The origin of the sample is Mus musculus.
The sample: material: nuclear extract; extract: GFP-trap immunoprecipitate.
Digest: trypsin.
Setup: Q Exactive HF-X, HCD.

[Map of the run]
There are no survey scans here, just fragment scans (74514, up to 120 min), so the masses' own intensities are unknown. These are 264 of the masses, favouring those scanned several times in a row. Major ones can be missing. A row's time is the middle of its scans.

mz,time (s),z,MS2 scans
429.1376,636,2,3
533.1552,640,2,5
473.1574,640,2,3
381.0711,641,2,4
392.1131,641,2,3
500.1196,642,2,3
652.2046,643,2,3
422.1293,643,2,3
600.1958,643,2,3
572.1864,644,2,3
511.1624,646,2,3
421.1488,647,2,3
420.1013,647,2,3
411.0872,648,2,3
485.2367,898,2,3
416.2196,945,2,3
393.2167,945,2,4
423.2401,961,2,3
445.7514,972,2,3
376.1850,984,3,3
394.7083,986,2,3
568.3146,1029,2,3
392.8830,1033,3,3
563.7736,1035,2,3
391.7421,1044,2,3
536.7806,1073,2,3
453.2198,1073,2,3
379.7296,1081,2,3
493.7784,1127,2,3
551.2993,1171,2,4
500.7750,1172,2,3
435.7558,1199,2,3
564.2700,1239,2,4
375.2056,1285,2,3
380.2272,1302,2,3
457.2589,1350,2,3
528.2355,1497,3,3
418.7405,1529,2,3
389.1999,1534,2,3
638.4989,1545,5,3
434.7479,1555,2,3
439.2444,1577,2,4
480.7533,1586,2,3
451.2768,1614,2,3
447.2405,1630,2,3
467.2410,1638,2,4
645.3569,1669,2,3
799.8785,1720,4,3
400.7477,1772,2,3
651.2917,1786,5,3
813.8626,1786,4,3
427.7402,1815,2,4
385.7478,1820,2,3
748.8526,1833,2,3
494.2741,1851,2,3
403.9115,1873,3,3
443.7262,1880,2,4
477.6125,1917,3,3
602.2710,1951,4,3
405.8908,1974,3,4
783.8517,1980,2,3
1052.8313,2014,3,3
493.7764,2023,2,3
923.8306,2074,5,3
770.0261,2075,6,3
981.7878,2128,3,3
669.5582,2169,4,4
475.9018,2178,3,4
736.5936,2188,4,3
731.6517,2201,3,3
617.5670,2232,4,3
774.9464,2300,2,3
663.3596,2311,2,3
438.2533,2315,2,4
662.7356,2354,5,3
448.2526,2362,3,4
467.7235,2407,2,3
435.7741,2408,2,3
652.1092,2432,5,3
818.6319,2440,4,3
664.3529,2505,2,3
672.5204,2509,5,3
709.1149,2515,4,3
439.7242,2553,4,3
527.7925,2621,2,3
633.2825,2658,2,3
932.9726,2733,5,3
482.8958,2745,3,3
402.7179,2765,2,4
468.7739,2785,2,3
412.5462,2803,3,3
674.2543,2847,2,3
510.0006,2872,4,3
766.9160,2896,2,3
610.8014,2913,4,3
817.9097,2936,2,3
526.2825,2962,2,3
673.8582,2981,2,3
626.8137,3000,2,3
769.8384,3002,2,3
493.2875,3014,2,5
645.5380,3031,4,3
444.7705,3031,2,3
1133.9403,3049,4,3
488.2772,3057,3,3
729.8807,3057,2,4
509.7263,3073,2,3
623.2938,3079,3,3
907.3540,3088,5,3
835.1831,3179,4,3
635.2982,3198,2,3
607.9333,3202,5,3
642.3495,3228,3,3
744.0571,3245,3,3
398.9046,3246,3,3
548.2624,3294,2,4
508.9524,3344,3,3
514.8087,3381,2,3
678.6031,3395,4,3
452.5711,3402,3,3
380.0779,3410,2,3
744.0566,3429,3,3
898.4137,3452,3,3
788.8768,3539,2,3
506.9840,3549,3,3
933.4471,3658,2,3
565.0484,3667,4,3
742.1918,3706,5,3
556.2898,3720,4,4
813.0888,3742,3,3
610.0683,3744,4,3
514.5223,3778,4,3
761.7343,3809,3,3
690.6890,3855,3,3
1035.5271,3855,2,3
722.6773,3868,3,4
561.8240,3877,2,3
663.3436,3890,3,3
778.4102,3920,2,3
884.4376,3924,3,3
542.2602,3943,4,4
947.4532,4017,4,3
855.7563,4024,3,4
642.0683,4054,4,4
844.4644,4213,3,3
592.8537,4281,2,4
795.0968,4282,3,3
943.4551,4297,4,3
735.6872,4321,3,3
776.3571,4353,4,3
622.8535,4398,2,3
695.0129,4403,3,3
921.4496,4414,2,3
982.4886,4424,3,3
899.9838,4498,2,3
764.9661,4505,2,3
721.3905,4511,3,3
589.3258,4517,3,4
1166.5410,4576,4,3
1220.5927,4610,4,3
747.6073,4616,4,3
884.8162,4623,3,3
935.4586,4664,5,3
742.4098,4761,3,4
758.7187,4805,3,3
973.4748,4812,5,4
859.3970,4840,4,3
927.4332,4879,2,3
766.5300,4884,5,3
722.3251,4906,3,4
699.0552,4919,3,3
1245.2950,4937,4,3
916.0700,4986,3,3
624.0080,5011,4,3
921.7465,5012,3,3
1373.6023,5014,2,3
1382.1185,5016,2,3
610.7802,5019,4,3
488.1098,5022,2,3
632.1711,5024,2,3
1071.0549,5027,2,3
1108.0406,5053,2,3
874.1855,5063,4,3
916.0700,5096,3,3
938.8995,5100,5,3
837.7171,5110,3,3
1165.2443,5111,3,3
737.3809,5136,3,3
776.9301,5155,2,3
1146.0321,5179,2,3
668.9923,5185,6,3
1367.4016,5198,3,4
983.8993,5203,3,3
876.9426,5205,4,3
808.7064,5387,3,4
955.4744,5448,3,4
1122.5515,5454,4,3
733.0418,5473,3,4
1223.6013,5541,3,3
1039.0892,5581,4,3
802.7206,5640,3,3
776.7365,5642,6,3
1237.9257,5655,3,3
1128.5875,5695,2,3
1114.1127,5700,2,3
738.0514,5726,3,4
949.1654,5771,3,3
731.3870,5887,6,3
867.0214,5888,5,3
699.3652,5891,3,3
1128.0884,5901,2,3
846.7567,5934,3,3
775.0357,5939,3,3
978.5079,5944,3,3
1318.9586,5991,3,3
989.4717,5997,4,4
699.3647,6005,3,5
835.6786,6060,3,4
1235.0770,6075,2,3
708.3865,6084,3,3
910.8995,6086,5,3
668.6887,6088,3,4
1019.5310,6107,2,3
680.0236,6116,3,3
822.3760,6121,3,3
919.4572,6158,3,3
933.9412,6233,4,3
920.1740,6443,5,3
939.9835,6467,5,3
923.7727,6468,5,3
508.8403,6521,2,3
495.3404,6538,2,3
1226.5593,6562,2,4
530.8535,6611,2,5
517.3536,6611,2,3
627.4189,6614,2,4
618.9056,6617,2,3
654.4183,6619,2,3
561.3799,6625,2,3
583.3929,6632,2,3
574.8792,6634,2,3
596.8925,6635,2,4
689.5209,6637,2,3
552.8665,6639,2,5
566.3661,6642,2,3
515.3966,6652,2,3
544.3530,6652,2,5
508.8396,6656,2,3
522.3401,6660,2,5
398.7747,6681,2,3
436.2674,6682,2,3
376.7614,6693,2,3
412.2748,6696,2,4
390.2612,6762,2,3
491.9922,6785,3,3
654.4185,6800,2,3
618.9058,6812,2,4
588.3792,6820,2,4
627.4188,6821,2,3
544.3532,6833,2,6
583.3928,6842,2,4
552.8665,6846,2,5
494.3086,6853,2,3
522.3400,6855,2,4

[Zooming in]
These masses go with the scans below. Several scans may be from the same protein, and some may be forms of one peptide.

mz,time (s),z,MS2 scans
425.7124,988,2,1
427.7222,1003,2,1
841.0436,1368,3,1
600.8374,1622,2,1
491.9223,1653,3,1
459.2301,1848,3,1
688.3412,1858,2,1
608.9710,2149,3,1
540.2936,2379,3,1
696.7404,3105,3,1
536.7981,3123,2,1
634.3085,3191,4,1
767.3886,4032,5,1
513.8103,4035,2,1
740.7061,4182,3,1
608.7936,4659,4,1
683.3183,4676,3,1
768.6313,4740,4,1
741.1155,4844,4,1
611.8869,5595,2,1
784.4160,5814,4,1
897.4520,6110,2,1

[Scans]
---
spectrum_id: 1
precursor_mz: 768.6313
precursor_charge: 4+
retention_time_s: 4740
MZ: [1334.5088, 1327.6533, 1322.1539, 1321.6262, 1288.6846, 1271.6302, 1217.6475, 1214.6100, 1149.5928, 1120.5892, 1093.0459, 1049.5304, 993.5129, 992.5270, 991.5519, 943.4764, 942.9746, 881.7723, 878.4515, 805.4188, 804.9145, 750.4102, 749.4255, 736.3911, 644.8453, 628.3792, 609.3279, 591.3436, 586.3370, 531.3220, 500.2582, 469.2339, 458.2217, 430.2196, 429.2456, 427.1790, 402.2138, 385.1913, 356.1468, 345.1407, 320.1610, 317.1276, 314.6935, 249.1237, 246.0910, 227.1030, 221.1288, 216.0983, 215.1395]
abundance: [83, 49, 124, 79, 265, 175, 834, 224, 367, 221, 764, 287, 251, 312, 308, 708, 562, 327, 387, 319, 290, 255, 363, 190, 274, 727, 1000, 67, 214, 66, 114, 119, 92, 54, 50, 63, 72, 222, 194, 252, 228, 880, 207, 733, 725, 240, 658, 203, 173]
Proposed peptide: MNALTNELSNVEFHCGRAEDLVPGLVSR, 90%
Source protein: tRNA (uracil-5-)-methyltransferase homolog A (Trmt2a, Q8BNV1)
Assigned peaks: {"246.09": "b2+", "314.69": "y6++", "317.13": "b3+", "345.14": "internal-TNE", "458.22": "internal-LTNE", "531.32": "y5+", "628.38": "y6+", "736.39": "y14++", "804.91": "y15++", "805.42": "y15++ M+1", "878.45": "y16++", "942.97": "y17++", "943.48": "y17++ M+1", "1049.53": "y19++", "1093.05": "y20++", "1149.59": "y21++"}

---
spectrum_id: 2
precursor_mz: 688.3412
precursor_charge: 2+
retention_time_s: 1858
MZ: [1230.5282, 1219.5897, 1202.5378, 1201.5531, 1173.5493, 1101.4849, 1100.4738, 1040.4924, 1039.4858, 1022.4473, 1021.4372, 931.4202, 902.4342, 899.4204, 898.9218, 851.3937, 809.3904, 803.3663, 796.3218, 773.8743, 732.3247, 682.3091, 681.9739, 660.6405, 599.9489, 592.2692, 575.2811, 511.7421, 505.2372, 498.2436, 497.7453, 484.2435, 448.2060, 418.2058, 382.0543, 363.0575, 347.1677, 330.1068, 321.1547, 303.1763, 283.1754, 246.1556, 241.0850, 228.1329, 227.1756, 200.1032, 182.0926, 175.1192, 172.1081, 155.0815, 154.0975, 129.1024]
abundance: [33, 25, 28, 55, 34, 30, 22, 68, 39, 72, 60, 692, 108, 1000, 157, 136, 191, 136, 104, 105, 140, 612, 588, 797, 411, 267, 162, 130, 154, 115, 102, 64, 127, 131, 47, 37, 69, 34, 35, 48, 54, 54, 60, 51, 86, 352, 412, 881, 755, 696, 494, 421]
Proposed peptide: KFRFDYTNER, 90%
Source protein: DNA-directed RNA polymerase II subunit RPB1 (Polr2a, P08775)
Assigned peaks: {"175.12": "y1+", "418.21": "y3+", "592.27": "b9-H2O++", "682.31": "y5+", "1201.55": "b9+"}

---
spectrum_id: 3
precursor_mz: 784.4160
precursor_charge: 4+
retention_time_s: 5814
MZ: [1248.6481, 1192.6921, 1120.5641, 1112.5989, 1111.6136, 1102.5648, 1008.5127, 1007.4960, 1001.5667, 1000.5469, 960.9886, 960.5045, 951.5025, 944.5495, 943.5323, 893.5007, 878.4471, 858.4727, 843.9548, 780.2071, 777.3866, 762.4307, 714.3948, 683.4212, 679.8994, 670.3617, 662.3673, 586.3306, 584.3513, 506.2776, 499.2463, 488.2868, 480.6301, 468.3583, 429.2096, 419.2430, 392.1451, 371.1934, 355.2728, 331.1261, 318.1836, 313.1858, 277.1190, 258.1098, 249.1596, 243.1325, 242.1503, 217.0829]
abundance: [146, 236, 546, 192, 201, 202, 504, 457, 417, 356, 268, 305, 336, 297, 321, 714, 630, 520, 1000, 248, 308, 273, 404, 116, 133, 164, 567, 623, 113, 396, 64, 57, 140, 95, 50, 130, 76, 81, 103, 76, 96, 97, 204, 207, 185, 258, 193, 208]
Proposed peptide: KIIITEDGEFKALQEWILETDGVSLMR, 90%
Source protein: DNA-directed RNA polymerase II subunit RPB1 (Polr2a, P08775)
Assigned peaks: {"313.19": "internal-ALQ", "355.27": "b3+", "371.19": "internal-LQE", "419.24": "y3+", "468.36": "b4+", "506.28": "y4+", "662.37": "y6+", "777.39": "y7+", "858.47": "b15++", "878.45": "y8+", "951.50": "b16++", "1007.50": "y9+", "1102.56": "y10-H2O+", "1120.56": "y10+"}

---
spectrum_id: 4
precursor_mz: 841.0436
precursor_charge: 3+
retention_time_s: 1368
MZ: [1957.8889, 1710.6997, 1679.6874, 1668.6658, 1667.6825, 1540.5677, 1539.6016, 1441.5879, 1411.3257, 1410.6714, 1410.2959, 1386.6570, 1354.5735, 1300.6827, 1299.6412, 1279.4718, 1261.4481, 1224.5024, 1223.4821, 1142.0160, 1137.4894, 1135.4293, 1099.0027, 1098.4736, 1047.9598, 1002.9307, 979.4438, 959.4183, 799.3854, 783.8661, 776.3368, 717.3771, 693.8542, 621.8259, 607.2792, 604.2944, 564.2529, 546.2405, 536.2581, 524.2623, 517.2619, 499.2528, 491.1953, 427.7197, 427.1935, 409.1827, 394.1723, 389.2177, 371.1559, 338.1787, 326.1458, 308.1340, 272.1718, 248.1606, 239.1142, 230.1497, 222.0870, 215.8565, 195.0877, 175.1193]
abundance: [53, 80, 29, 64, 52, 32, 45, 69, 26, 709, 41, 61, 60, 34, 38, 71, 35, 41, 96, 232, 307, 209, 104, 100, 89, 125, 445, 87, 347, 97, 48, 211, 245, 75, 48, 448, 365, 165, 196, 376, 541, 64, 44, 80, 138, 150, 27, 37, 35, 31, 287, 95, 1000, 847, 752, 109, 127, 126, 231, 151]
Proposed peptide: THSTHPDDEDSGPYKHISPGDTK, 99%
Source protein: DNA-directed RNA polymerase II subunit RPB1 (Polr2a, P08775)
Assigned peaks: {"230.15": "y2-H2O+", "239.11": "b2+", "248.16": "y2+", "308.13": "b3-H2O+", "326.15": "b3+", "371.16": "internal-PGDT", "389.22": "internal-PYK", "409.18": "b4-H2O+", "427.19": "b4+", "427.72": "y8++", "499.25": "y5-H2O+", "517.26": "y5+", "536.26": "a5+", "546.24": "b5-H2O+", "564.25": "b5+", "604.29": "y6+", "621.83": "y11++", "693.85": "y13++", "717.38": "y7+", "776.34": "b7+", "959.42": "b17++", "979.44": "y18++", "1002.93": "b18++", "1135.43": "b10+", "1137.49": "b21++", "1142.02": "y21++", "1279.47": "b12+", "1539.60": "b14+", "1667.68": "b15+", "1957.89": "y18+"}

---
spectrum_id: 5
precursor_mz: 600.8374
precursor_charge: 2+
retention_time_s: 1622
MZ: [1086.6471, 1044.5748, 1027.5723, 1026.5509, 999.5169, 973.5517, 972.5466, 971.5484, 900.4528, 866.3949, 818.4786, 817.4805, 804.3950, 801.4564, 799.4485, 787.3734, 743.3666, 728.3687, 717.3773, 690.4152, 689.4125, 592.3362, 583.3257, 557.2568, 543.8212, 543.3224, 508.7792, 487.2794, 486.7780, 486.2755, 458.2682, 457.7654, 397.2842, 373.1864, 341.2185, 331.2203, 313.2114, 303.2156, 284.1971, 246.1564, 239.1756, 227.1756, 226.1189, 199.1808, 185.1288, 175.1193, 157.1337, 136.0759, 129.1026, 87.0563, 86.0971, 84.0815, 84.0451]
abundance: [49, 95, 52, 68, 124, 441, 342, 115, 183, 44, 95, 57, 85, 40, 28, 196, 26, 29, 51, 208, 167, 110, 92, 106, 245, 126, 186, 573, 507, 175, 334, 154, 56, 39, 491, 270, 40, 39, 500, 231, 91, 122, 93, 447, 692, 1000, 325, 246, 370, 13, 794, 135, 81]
Proposed peptide: ALVIQESERR, 98%
Source protein: Histone-lysine N-methyltransferase EHMT2 (Ehmt2, Q9Z148)
Assigned peaks: {"84.05": "E-H2O immonium", "86.10": "L/I immonium", "157.13": "a2+", "175.12": "y1+", "185.13": "b2+", "284.20": "b3+", "313.21": "y2-H2O+", "331.22": "y2+", "341.22": "internal-VIQ", "373.19": "internal-SER", "397.28": "b4+", "508.78": "y8++", "787.37": "y6-NH3+", "804.40": "y6+", "900.45": "y7-NH3+", "999.52": "y8-NH3+", "1026.55": "b9+"}

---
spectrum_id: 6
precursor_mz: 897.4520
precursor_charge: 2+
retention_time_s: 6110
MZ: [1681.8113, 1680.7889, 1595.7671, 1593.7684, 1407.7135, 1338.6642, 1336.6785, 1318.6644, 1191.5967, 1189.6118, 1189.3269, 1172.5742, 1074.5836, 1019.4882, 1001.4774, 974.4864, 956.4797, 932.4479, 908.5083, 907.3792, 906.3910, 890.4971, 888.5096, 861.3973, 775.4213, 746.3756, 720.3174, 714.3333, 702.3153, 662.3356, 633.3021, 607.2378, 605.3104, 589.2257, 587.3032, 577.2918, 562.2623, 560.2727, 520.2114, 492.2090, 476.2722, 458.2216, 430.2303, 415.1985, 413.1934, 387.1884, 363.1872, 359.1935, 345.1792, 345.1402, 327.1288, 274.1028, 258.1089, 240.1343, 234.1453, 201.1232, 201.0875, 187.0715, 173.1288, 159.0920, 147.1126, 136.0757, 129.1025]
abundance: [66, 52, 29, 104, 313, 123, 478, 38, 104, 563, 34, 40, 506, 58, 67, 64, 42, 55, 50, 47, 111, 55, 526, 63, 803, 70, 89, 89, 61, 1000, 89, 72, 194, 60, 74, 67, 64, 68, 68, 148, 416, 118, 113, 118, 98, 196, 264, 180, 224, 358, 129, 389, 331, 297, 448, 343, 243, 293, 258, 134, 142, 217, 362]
Proposed peptide: LSGEAFDWLLGEIESK, 99%
Source protein: DNA-directed RNA polymerase II subunit RPB1 (Polr2a, P08775)
Assigned peaks: {"129.10": "y1-H2O+", "147.11": "y1+", "159.09": "W immonium", "173.13": "a2+", "187.07": "internal-GE", "201.09": "internal-EA", "201.12": "b2+", "234.15": "y2+", "240.13": "b3-H2O+", "258.11": "internal-GEA", "274.10": "internal-SGE", "345.14": "internal-SGEA", "345.18": "y3-H2O+", "359.19": "a4+", "363.19": "y3+", "387.19": "b4+", "415.20": "internal-DWL", "430.23": "a5+", "458.22": "b5+", "476.27": "y4+", "562.26": "internal-FDWL", "587.30": "y5-H2O+", "605.31": "y5+", "662.34": "y6+", "702.32": "b7-H2O+", "720.32": "b7+", "775.42": "y7+", "888.51": "y8+", "906.39": "b8+", "1001.48": "b9-H2O+", "1019.49": "b9+", "1074.58": "y9+", "1172.57": "y10-NH3+", "1318.66": "y11-H2O+", "1336.68": "y11+", "1407.71": "y12+", "1593.77": "y14+", "1680.79": "y15+"}

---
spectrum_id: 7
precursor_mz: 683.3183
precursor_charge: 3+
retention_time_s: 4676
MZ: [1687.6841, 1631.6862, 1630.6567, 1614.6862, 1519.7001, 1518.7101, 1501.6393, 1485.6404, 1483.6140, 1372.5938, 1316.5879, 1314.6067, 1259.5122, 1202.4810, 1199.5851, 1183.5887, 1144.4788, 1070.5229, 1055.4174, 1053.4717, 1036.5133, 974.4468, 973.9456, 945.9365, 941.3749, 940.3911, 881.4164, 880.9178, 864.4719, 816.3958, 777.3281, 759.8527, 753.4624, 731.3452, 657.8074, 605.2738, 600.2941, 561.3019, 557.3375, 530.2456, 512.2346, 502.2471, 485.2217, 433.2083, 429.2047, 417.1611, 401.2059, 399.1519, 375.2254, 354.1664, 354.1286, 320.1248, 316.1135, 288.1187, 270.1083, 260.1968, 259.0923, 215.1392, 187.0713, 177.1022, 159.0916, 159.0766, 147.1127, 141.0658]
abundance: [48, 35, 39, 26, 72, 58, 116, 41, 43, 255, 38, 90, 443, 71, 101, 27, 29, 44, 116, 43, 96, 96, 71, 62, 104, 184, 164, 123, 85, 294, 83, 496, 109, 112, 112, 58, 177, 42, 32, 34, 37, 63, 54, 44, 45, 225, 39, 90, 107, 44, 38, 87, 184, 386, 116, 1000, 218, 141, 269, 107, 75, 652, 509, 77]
Proposed peptide: TGEELGFDYGDRFWDIK, 99%
Source protein: Histone-lysine N-methyltransferase EHMT2 (Ehmt2, Q9Z148)
Assigned peaks: {"141.07": "b2-H2O+", "147.11": "y1+", "159.08": "b2+", "159.09": "W immonium", "187.07": "internal-GE", "259.09": "internal-EE", "260.20": "y2+", "270.11": "b3-H2O+", "288.12": "b3+", "316.11": "internal-GEE", "320.12": "internal-GFD", "375.23": "y3+", "399.15": "b4-H2O+", "417.16": "b4+", "433.21": "internal-LGFD", "502.25": "a5+", "512.23": "b5-H2O+", "530.25": "b5+", "561.30": "y4+", "600.29": "y9++", "657.81": "y10++", "731.35": "y11++", "759.85": "y12++", "816.40": "y13++", "864.47": "y6+", "880.92": "y14++", "881.42": "y14++ M+1", "973.95": "y16++", "974.45": "y16++ M+1", "1036.51": "y8+", "1199.59": "y9+", "1314.61": "y10+", "1518.71": "y12+"}

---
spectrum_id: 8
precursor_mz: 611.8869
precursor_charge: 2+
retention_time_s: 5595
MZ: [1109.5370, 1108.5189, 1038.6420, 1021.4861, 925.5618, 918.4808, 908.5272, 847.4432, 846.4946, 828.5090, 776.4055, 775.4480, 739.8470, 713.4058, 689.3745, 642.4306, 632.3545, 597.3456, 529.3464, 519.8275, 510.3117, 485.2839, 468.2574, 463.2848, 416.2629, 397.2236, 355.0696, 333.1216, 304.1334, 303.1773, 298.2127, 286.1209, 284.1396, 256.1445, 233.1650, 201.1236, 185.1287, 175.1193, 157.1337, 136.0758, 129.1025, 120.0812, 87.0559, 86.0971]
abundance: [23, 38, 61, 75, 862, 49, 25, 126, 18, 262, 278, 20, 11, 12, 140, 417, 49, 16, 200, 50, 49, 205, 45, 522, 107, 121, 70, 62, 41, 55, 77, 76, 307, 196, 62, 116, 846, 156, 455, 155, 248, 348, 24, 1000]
Proposed peptide: ALLPWLLLQR, 99%
Source protein: tRNA (uracil-5-)-methyltransferase homolog A (Trmt2a, Q8BNV1)
Assigned peaks: {"86.10": "L/I immonium", "157.13": "a2+", "175.12": "y1+", "185.13": "b2+", "256.14": "internal-PW-CO", "284.14": "internal-PW", "298.21": "b3+", "303.18": "y2+", "397.22": "internal-LPW", "416.26": "y3+", "463.28": "y7++", "510.31": "internal-LLPW", "519.83": "y8++", "529.35": "y4+", "642.43": "y5+", "828.51": "y6+", "925.56": "y7+", "1038.64": "y8+"}

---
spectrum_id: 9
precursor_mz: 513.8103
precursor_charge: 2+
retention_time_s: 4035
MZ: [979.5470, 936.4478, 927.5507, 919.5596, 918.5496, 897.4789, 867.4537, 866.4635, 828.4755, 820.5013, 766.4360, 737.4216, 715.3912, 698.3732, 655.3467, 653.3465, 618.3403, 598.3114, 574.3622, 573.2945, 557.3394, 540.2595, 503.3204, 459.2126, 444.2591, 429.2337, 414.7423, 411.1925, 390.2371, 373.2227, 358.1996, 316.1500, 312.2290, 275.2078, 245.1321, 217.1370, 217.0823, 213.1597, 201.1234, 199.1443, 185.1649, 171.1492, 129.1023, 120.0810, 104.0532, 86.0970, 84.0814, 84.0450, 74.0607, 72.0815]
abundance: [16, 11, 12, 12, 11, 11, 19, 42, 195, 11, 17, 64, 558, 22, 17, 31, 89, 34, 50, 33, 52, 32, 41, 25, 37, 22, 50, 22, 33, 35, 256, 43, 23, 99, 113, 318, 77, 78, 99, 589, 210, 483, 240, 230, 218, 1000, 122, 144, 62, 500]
Proposed peptide: VVLPCNLLR, 95%
Source protein: DNA-directed RNA polymerase II subunit RPB1 (Polr2a, P08775)
Assigned peaks: {"72.08": "V immonium", "86.10": "L/I immonium", "171.15": "a2+", "185.16": "internal-VL-CO", "199.14": "b2+", "213.16": "internal-VL", "312.23": "b3+", "358.20": "y6++", "414.74": "y7++", "618.34": "y5+", "698.37": "y6-NH3+", "715.39": "y6+", "828.48": "y7+", "927.55": "y8+"}

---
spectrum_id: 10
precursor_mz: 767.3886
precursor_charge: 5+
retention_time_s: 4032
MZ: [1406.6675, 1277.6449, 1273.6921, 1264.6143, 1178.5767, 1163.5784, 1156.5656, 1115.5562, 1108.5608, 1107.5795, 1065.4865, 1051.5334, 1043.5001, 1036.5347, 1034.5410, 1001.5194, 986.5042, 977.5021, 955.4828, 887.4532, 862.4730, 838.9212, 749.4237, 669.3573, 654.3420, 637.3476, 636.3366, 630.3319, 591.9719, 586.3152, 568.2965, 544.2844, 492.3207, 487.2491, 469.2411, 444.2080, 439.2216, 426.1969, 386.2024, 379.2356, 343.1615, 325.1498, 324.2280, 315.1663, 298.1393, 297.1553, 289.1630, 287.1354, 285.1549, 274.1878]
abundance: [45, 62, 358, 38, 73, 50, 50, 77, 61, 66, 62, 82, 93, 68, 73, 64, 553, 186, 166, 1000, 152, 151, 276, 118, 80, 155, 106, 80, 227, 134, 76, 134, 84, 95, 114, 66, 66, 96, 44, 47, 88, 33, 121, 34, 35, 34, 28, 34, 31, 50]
Proposed peptide: QDVIEVIEKAHNNELEPTPGNTLRQTFENQVNR, 60%
Source protein: DNA-directed RNA polymerase II subunit RPB1 (Polr2a, P08775), if the peptide is right
Assigned peaks: {"289.16": "y2+", "315.17": "a3+", "325.15": "b3-H2O+", "343.16": "b3+", "386.20": "internal-GNTL", "439.22": "b4-NH3+", "591.97": "y15+++", "630.33": "y5+", "838.92": "y14++", "887.45": "y15++", "977.50": "y17-H2O++", "986.50": "y17++", "1163.58": "y20-NH3++"}

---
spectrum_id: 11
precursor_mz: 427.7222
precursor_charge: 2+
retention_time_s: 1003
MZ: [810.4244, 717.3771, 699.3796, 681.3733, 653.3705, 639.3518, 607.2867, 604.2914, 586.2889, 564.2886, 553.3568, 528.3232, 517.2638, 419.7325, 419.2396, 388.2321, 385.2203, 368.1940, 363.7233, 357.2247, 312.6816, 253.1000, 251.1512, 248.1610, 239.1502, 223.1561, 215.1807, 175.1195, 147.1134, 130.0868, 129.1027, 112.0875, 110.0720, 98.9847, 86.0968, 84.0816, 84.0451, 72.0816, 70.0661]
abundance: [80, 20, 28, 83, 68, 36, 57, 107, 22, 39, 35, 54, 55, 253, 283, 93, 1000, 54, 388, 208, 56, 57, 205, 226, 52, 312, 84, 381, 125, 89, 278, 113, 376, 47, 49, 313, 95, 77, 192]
Relative to scan 4, the neutral mass is about 1666.68 Da lighter. Shared peaks include scan 4's y2+, y5+, y6+ and y7+.
Proposed peptide: HISPGDTK, 99%
Source protein: DNA-directed RNA polymerase II subunit RPB1 (Polr2a, P08775)
Assigned peaks: {"70.07": "P immonium", "84.08": "K-NH3 immonium", "86.10": "L/I immonium", "110.07": "H immonium", "129.10": "y1-H2O+", "130.09": "y1-NH3+", "147.11": "y1+", "223.16": "a2+", "248.16": "y2+", "251.15": "b2+", "517.26": "y5+", "586.29": "y6-H2O+", "604.29": "y6+", "607.29": "b6+", "717.38": "y7+"}

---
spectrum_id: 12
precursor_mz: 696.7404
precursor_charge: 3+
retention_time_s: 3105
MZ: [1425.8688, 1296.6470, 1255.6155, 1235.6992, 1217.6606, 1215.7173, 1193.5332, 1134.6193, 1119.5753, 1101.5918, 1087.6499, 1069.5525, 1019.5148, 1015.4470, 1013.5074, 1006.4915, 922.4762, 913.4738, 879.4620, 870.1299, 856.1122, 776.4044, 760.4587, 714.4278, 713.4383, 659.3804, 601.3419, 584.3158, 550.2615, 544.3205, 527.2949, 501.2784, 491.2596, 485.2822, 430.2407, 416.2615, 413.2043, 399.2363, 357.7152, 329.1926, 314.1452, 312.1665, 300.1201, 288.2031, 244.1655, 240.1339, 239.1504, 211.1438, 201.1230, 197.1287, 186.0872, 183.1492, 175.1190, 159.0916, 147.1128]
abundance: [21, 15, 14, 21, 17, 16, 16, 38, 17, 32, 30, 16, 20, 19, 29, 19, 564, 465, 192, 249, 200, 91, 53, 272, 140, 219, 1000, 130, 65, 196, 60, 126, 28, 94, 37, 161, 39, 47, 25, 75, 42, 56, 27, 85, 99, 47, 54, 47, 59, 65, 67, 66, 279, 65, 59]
Proposed peptide: LPSDLHPIKVVEGVKELSK, 90%
Source protein: DNA-directed RNA polymerase II subunit RPB1 (Polr2a, P08775)
Assigned peaks: {"147.11": "y1+", "183.15": "a2+", "211.14": "b2+", "413.20": "b4+", "544.32": "y10++", "713.44": "y13++", "760.46": "y7+", "1087.65": "y10+", "1215.72": "y11+", "1425.87": "y13+"}

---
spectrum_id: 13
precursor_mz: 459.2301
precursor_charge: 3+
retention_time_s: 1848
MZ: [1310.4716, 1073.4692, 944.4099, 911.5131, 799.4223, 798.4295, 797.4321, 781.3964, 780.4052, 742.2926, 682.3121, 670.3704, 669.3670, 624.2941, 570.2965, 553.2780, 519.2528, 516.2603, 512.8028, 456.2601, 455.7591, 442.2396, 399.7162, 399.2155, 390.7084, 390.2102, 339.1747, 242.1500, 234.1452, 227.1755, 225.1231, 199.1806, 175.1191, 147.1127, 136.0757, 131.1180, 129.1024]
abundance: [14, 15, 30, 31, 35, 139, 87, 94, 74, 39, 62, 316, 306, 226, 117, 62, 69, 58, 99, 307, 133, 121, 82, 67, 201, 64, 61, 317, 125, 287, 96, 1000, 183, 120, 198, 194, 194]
Proposed peptide: KFRFDYTNER, 90%
Source protein: DNA-directed RNA polymerase II subunit RPB1 (Polr2a, P08775)
Assigned peaks: {"136.08": "Y immonium", "175.12": "y1+", "339.17": "b5-NH3++", "519.25": "y4+", "624.29": "y9++", "682.31": "y5+", "944.41": "y7+"}

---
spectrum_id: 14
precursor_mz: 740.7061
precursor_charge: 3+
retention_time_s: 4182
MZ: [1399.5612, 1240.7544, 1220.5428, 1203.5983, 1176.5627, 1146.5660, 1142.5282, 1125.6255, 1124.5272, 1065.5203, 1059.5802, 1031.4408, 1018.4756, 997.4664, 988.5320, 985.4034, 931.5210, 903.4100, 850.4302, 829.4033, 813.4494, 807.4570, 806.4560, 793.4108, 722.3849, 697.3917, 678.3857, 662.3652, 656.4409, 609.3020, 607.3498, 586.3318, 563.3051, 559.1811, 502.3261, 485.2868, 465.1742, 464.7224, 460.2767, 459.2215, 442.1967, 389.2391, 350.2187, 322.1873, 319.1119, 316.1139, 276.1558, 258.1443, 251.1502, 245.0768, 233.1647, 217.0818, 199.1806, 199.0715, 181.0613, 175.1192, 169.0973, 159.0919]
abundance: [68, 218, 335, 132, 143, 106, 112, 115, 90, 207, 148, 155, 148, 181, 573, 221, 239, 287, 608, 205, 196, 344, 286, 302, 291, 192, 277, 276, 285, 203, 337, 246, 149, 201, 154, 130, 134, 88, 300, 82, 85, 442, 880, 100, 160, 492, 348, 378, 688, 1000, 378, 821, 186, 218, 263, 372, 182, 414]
Proposed peptide: LNSGSLSEDLGSAGGSGDIILEK via the M+1 peak, 90%
Source protein: Histone-lysine N-methyltransferase EHMT2 (Ehmt2, Q9Z148)
Assigned peaks: {"258.14": "y2-H2O+", "276.16": "y2+", "389.24": "y3+", "442.20": "b5-NH3+", "459.22": "b5+", "502.33": "y4+", "903.41": "b9+", "931.52": "y9+", "988.53": "y10+", "1059.58": "y11+", "1142.53": "b12-H2O+"}

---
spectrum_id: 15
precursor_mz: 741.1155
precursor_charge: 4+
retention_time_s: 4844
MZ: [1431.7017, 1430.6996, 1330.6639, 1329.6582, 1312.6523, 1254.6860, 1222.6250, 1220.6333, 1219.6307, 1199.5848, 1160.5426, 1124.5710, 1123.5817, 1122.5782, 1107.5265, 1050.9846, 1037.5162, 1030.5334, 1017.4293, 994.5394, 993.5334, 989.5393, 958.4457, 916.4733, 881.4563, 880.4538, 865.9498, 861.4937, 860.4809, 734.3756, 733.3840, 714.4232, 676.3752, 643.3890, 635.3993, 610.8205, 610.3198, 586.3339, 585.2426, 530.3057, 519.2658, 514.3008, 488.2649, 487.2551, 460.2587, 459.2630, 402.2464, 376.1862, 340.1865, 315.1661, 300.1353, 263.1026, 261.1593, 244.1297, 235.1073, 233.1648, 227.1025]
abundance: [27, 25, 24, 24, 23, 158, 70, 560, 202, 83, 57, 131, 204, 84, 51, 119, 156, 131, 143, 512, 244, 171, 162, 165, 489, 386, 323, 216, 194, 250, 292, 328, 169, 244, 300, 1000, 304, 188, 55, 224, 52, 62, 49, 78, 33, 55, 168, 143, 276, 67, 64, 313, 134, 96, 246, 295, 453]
Proposed peptide: NKEGDTAWDLTPERSDVWFALQLNR, 90%
Source protein: Histone-lysine N-methyltransferase EHMT2 (Ehmt2, Q9Z148)
Assigned peaks: {"315.17": "internal-KEG", "402.25": "y3+", "460.26": "internal-FALQ", "530.31": "y4+", "643.39": "y5+", "714.42": "y6+", "861.49": "y7+", "865.95": "y14++", "916.47": "y15++", "1017.43": "b9+", "1030.53": "y17++", "1050.98": "b18++", "1123.58": "y18++"}
Looks chimeric with: LFPELFTTENLR, charge 2, m/z 740.40; its peaks: b2+ 261.16, b4+ 487.26, y6+ 733.38, y7+ 880.45, y8+ 993.53, y9+ 1122.58, y10+ 1219.63

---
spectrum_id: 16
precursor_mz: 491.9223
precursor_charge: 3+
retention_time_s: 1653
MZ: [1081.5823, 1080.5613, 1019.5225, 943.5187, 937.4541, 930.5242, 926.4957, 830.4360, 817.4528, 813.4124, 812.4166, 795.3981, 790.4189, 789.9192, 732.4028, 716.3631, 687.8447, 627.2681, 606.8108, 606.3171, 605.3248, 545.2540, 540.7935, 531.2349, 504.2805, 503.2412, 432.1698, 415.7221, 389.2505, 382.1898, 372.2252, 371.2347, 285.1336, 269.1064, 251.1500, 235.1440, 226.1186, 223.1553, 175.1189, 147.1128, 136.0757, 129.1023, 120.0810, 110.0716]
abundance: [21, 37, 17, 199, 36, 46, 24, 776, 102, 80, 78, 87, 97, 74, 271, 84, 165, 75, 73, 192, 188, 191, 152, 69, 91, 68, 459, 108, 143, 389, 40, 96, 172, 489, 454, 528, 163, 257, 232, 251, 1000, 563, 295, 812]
Proposed peptide: VYMHLPQTDNKK, 99%
Source protein: DNA-directed RNA polymerase II subunit RPB1 (Polr2a, P08775)
Assigned peaks: {"110.07": "H immonium", "129.10": "y1-H2O+", "136.08": "Y immonium", "147.11": "y1+", "223.16": "internal-HL-CO", "226.12": "internal-PQ", "235.14": "a2+", "251.15": "internal-HL", "269.11": "internal-MH", "372.23": "y3-NH3+", "382.19": "internal-MHL", "389.25": "y3+", "415.72": "y7++", "432.17": "internal-YMH", "503.24": "a4+", "504.28": "y4+", "531.23": "b4+", "540.79": "y9++", "545.25": "internal-YMHL", "605.32": "y5+", "606.32": "y10++", "687.84": "y11++", "716.36": "y6-NH3+", "813.41": "y7-NH3+", "830.44": "y7+", "926.50": "y8-NH3+", "943.52": "y8+"}

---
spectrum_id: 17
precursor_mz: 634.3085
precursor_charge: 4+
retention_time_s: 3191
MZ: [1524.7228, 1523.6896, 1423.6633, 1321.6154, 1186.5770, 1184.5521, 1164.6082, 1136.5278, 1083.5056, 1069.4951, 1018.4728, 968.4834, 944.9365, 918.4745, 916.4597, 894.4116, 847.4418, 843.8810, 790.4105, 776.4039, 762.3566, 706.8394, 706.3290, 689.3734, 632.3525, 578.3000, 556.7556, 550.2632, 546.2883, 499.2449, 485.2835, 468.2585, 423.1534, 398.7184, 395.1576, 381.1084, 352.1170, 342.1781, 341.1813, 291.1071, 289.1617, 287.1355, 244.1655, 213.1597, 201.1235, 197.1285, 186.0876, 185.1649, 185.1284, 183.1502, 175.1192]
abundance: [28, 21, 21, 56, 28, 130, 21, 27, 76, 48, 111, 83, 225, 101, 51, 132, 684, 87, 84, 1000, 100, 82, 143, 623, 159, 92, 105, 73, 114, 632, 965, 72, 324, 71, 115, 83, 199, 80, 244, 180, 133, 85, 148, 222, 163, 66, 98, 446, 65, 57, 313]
Proposed peptide: IVANTFTTYTTHTDGDIHELER, 99%
Source protein: Nuclear transcription factor, X-box binding-like 1 (Nfxl1, E9Q8I7)
Assigned peaks: {"175.12": "y1+", "185.16": "a2+", "213.16": "b2+", "287.14": "y2-NH3+", "342.18": "y5++", "398.72": "y6++", "546.29": "y4+", "762.36": "y13++", "843.88": "y14++", "894.41": "y15++", "944.94": "y16++", "968.48": "y8+", "1018.47": "y17++", "1083.51": "y9+", "1184.55": "y10+", "1321.62": "y11+"}

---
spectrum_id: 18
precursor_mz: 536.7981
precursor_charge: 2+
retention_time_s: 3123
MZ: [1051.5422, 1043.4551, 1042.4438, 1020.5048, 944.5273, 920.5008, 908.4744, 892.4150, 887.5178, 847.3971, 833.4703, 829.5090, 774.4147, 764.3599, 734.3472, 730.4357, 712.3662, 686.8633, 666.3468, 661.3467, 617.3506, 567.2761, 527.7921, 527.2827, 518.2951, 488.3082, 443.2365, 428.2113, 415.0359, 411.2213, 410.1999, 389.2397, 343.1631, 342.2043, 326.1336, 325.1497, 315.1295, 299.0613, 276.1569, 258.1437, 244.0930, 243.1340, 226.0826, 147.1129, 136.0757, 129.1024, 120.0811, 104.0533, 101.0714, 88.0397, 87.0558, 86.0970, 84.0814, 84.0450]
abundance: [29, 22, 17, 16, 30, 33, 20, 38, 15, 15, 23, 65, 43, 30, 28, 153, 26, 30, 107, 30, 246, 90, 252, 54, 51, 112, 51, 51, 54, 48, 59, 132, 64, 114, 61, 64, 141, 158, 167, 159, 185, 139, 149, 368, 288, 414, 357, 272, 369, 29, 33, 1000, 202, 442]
Proposed peptide: QDVIEVIEK, 99%
Source protein: DNA-directed RNA polymerase II subunit RPB1 (Polr2a, P08775)
Assigned peaks: {"84.05": "E-H2O immonium", "84.08": "K-NH3 immonium", "86.10": "L/I immonium", "88.04": "D immonium", "101.07": "a1+", "129.10": "y1-H2O+", "147.11": "y1+", "226.08": "b2-H2O+", "243.13": "internal-IE", "244.09": "b2+", "258.14": "y2-H2O+", "276.16": "y2+", "325.15": "b3-H2O+", "326.13": "b3-NH3+", "342.20": "internal-VIE", "343.16": "b3+", "389.24": "y3+", "488.31": "y4+", "527.79": "prec-H2O++", "567.28": "b5-H2O+", "617.35": "y5+", "666.35": "b6-H2O+", "730.44": "y6+", "829.51": "y7+", "908.47": "b8-H2O+", "944.53": "y8+"}

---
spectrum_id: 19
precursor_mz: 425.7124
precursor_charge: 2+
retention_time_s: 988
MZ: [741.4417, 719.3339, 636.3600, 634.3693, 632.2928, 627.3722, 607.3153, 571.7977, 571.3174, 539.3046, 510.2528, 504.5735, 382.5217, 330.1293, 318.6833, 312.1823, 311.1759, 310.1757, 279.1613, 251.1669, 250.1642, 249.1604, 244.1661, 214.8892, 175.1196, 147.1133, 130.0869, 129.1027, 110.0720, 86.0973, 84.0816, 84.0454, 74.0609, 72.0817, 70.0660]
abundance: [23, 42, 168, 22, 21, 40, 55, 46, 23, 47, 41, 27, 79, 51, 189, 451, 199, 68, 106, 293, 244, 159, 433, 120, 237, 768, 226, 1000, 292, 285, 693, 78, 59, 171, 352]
Proposed peptide: none found

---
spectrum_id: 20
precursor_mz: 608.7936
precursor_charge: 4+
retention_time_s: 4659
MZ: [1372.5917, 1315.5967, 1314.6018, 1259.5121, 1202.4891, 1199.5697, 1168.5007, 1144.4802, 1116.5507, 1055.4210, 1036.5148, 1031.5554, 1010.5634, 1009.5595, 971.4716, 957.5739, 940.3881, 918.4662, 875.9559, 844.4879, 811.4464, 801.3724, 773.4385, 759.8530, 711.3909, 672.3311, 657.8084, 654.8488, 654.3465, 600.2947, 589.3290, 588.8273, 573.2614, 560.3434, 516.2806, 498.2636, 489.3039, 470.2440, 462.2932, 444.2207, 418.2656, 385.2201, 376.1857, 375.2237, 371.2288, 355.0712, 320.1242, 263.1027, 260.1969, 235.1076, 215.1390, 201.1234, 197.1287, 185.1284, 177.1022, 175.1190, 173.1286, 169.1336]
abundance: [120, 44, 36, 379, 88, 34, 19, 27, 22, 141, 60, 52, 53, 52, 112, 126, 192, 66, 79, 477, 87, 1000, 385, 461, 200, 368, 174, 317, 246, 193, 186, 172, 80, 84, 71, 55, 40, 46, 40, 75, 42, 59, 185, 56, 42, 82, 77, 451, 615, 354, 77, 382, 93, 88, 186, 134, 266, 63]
Relative to scan 7, this peptide measures about 384.21 Da heavier. The peaks in common include that scan's y2+, y3+, y8+, y9+, y9++, y10+, y10++ and y12++. Shifted by that mass: scan 7's b3+ to 672.33 (b6+ here), b4+ to 801.37 (b7+ here).
Proposed peptide: DIRTGEELGFDYGDRFWDIK, 99%
Source protein: Histone-lysine N-methyltransferase EHMT2 (Ehmt2, Q9Z148)
Assigned peaks: {"201.12": "a2+", "260.20": "y2+", "320.12": "internal-GFD", "375.22": "y3+", "385.22": "b3+", "444.22": "internal-RTGE", "600.29": "y9++", "657.81": "y10++", "672.33": "b6+", "759.85": "y12++", "801.37": "b7+", "971.47": "b9+", "1036.51": "y8+", "1199.57": "y9+", "1314.60": "y10+", "1315.60": "y10+ M+1"}

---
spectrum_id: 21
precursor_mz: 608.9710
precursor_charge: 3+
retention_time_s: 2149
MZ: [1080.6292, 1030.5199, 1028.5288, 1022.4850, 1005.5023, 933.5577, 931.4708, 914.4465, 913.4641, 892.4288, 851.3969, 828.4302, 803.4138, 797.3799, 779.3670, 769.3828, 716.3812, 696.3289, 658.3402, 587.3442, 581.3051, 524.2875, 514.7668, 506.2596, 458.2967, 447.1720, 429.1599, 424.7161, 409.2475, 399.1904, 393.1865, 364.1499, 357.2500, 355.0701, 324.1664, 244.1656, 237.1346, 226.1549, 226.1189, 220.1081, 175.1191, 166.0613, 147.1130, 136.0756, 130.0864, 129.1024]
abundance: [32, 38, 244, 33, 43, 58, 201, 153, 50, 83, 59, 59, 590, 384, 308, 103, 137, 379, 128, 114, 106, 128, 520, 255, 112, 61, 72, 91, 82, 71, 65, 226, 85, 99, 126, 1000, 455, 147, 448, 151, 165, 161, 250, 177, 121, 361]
Proposed peptide: VHSSLGDTPQSEETLPK, 99%
Source protein: Histone-lysine N-methyltransferase EHMT2 (Ehmt2, Q9Z148)
Assigned peaks: {"129.10": "y1-H2O+", "130.09": "y1-NH3+", "147.11": "y1+", "226.12": "internal-PQ", "226.15": "y2-H2O+", "237.13": "b2+", "244.17": "y2+", "324.17": "b3+", "357.25": "y3+", "393.19": "b4-H2O+", "399.19": "b8++", "447.17": "internal-SEET", "458.30": "y4+", "514.77": "y9++", "524.29": "b5+", "581.31": "b6+", "587.34": "y5+", "696.33": "b7+", "716.38": "y6+", "769.38": "a8+", "779.37": "b8-H2O+", "797.38": "b8+", "803.41": "y7+", "913.46": "y8-H2O+", "914.45": "y8-NH3+", "931.47": "y8+", "1022.49": "b10+", "1028.53": "y9+"}

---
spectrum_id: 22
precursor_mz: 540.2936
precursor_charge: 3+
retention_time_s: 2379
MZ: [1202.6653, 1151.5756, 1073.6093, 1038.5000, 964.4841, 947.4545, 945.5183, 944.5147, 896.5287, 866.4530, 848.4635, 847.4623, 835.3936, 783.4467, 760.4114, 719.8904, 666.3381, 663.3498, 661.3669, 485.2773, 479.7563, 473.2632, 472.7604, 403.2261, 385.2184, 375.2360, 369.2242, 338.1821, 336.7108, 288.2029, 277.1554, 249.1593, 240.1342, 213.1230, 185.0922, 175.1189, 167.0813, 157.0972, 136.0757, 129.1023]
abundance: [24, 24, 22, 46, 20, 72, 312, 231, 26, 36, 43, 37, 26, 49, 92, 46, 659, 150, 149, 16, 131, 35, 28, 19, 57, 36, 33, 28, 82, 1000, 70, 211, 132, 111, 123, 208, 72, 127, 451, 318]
Proposed peptide: YIIRDNGDRIDLR, 99%
Source protein: DNA-directed RNA polymerase II subunit RPB1 (Polr2a, P08775)
Assigned peaks: {"136.08": "Y immonium", "175.12": "y1+", "249.16": "a2+", "277.16": "b2+", "288.20": "y2+", "336.71": "y5++", "385.22": "y3-H2O+", "403.23": "y3+", "479.76": "y8++", "661.37": "b5+", "663.35": "y11-NH3++", "666.34": "b11++", "719.89": "y12-NH3++", "947.45": "b8+"}

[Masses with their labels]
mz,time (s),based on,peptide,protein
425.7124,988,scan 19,unknown,-
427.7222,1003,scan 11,HISPGDTK,Polr2a
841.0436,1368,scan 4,THSTHPDDEDSGPYKHISPGDTK,Polr2a
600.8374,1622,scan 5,ALVIQESERR,Ehmt2
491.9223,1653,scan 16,VYMHLPQTDNKK,Polr2a
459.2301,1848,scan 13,KFRFDYTNER,Polr2a
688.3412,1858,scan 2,KFRFDYTNER,Polr2a
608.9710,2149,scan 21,VHSSLGDTPQSEETLPK,Ehmt2
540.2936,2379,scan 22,YIIRDNGDRIDLR,Polr2a
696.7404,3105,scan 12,LPSDLHPIKVVEGVKELSK,Polr2a
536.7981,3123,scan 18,QDVIEVIEK,Polr2a
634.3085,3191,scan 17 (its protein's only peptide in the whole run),IVANTFTTYTTHTDGDIHELER,Nfxl1 (rests on one peptide)
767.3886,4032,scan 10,QDVIEVIEKAHNNELEPTPGNTLRQTFENQVNR (uncertain),"Polr2a, if the peptide is right"
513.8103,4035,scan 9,VVLPCNLLR,Polr2a
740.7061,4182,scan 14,LNSGSLSEDLGSAGGSGDIILEK via the M+1 peak,Ehmt2
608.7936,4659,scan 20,DIRTGEELGFDYGDRFWDIK,Ehmt2
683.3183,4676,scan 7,TGEELGFDYGDRFWDIK,Ehmt2
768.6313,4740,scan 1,MNALTNELSNVEFHCGRAEDLVPGLVSR,Trmt2a
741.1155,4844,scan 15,NKEGDTAWDLTPERSDVWFALQLNR,Ehmt2
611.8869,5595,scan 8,ALLPWLLLQR,Trmt2a
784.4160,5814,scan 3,KIIITEDGEFKALQEWILETDGVSLMR,Polr2a
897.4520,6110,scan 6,LSGEAFDWLLGEIESK,Polr2a

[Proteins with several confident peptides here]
- Scans 1 and 8: 2 peptides of tRNA (uracil-5-)-methyltransferase homolog A (Trmt2a, Q8BNV1). These scans cover residues 198-207 and 462-489 of its 613 residues.
- Scans 2, 3, 4, 6, 9, 11, 12, 13, 16, 18 and 22: 10 peptides of DNA-directed RNA polymerase II subunit RPB1 (Polr2a, P08775). These scans cover residues 418-430, 605-627, 711-719, 919-928, 977-985, 1000-1018, 1060-1075 and 1307-1345 of its 1970 residues. Scan 10 may belong here too.
- Scans 5, 7, 14, 15, 20 and 21: 6 peptides of Histone-lysine N-methyltransferase EHMT2 (Ehmt2, Q9Z148). These scans cover residues 94-110, 283-305, 688-697, 934-958 and 1196-1215 of its 1263 residues.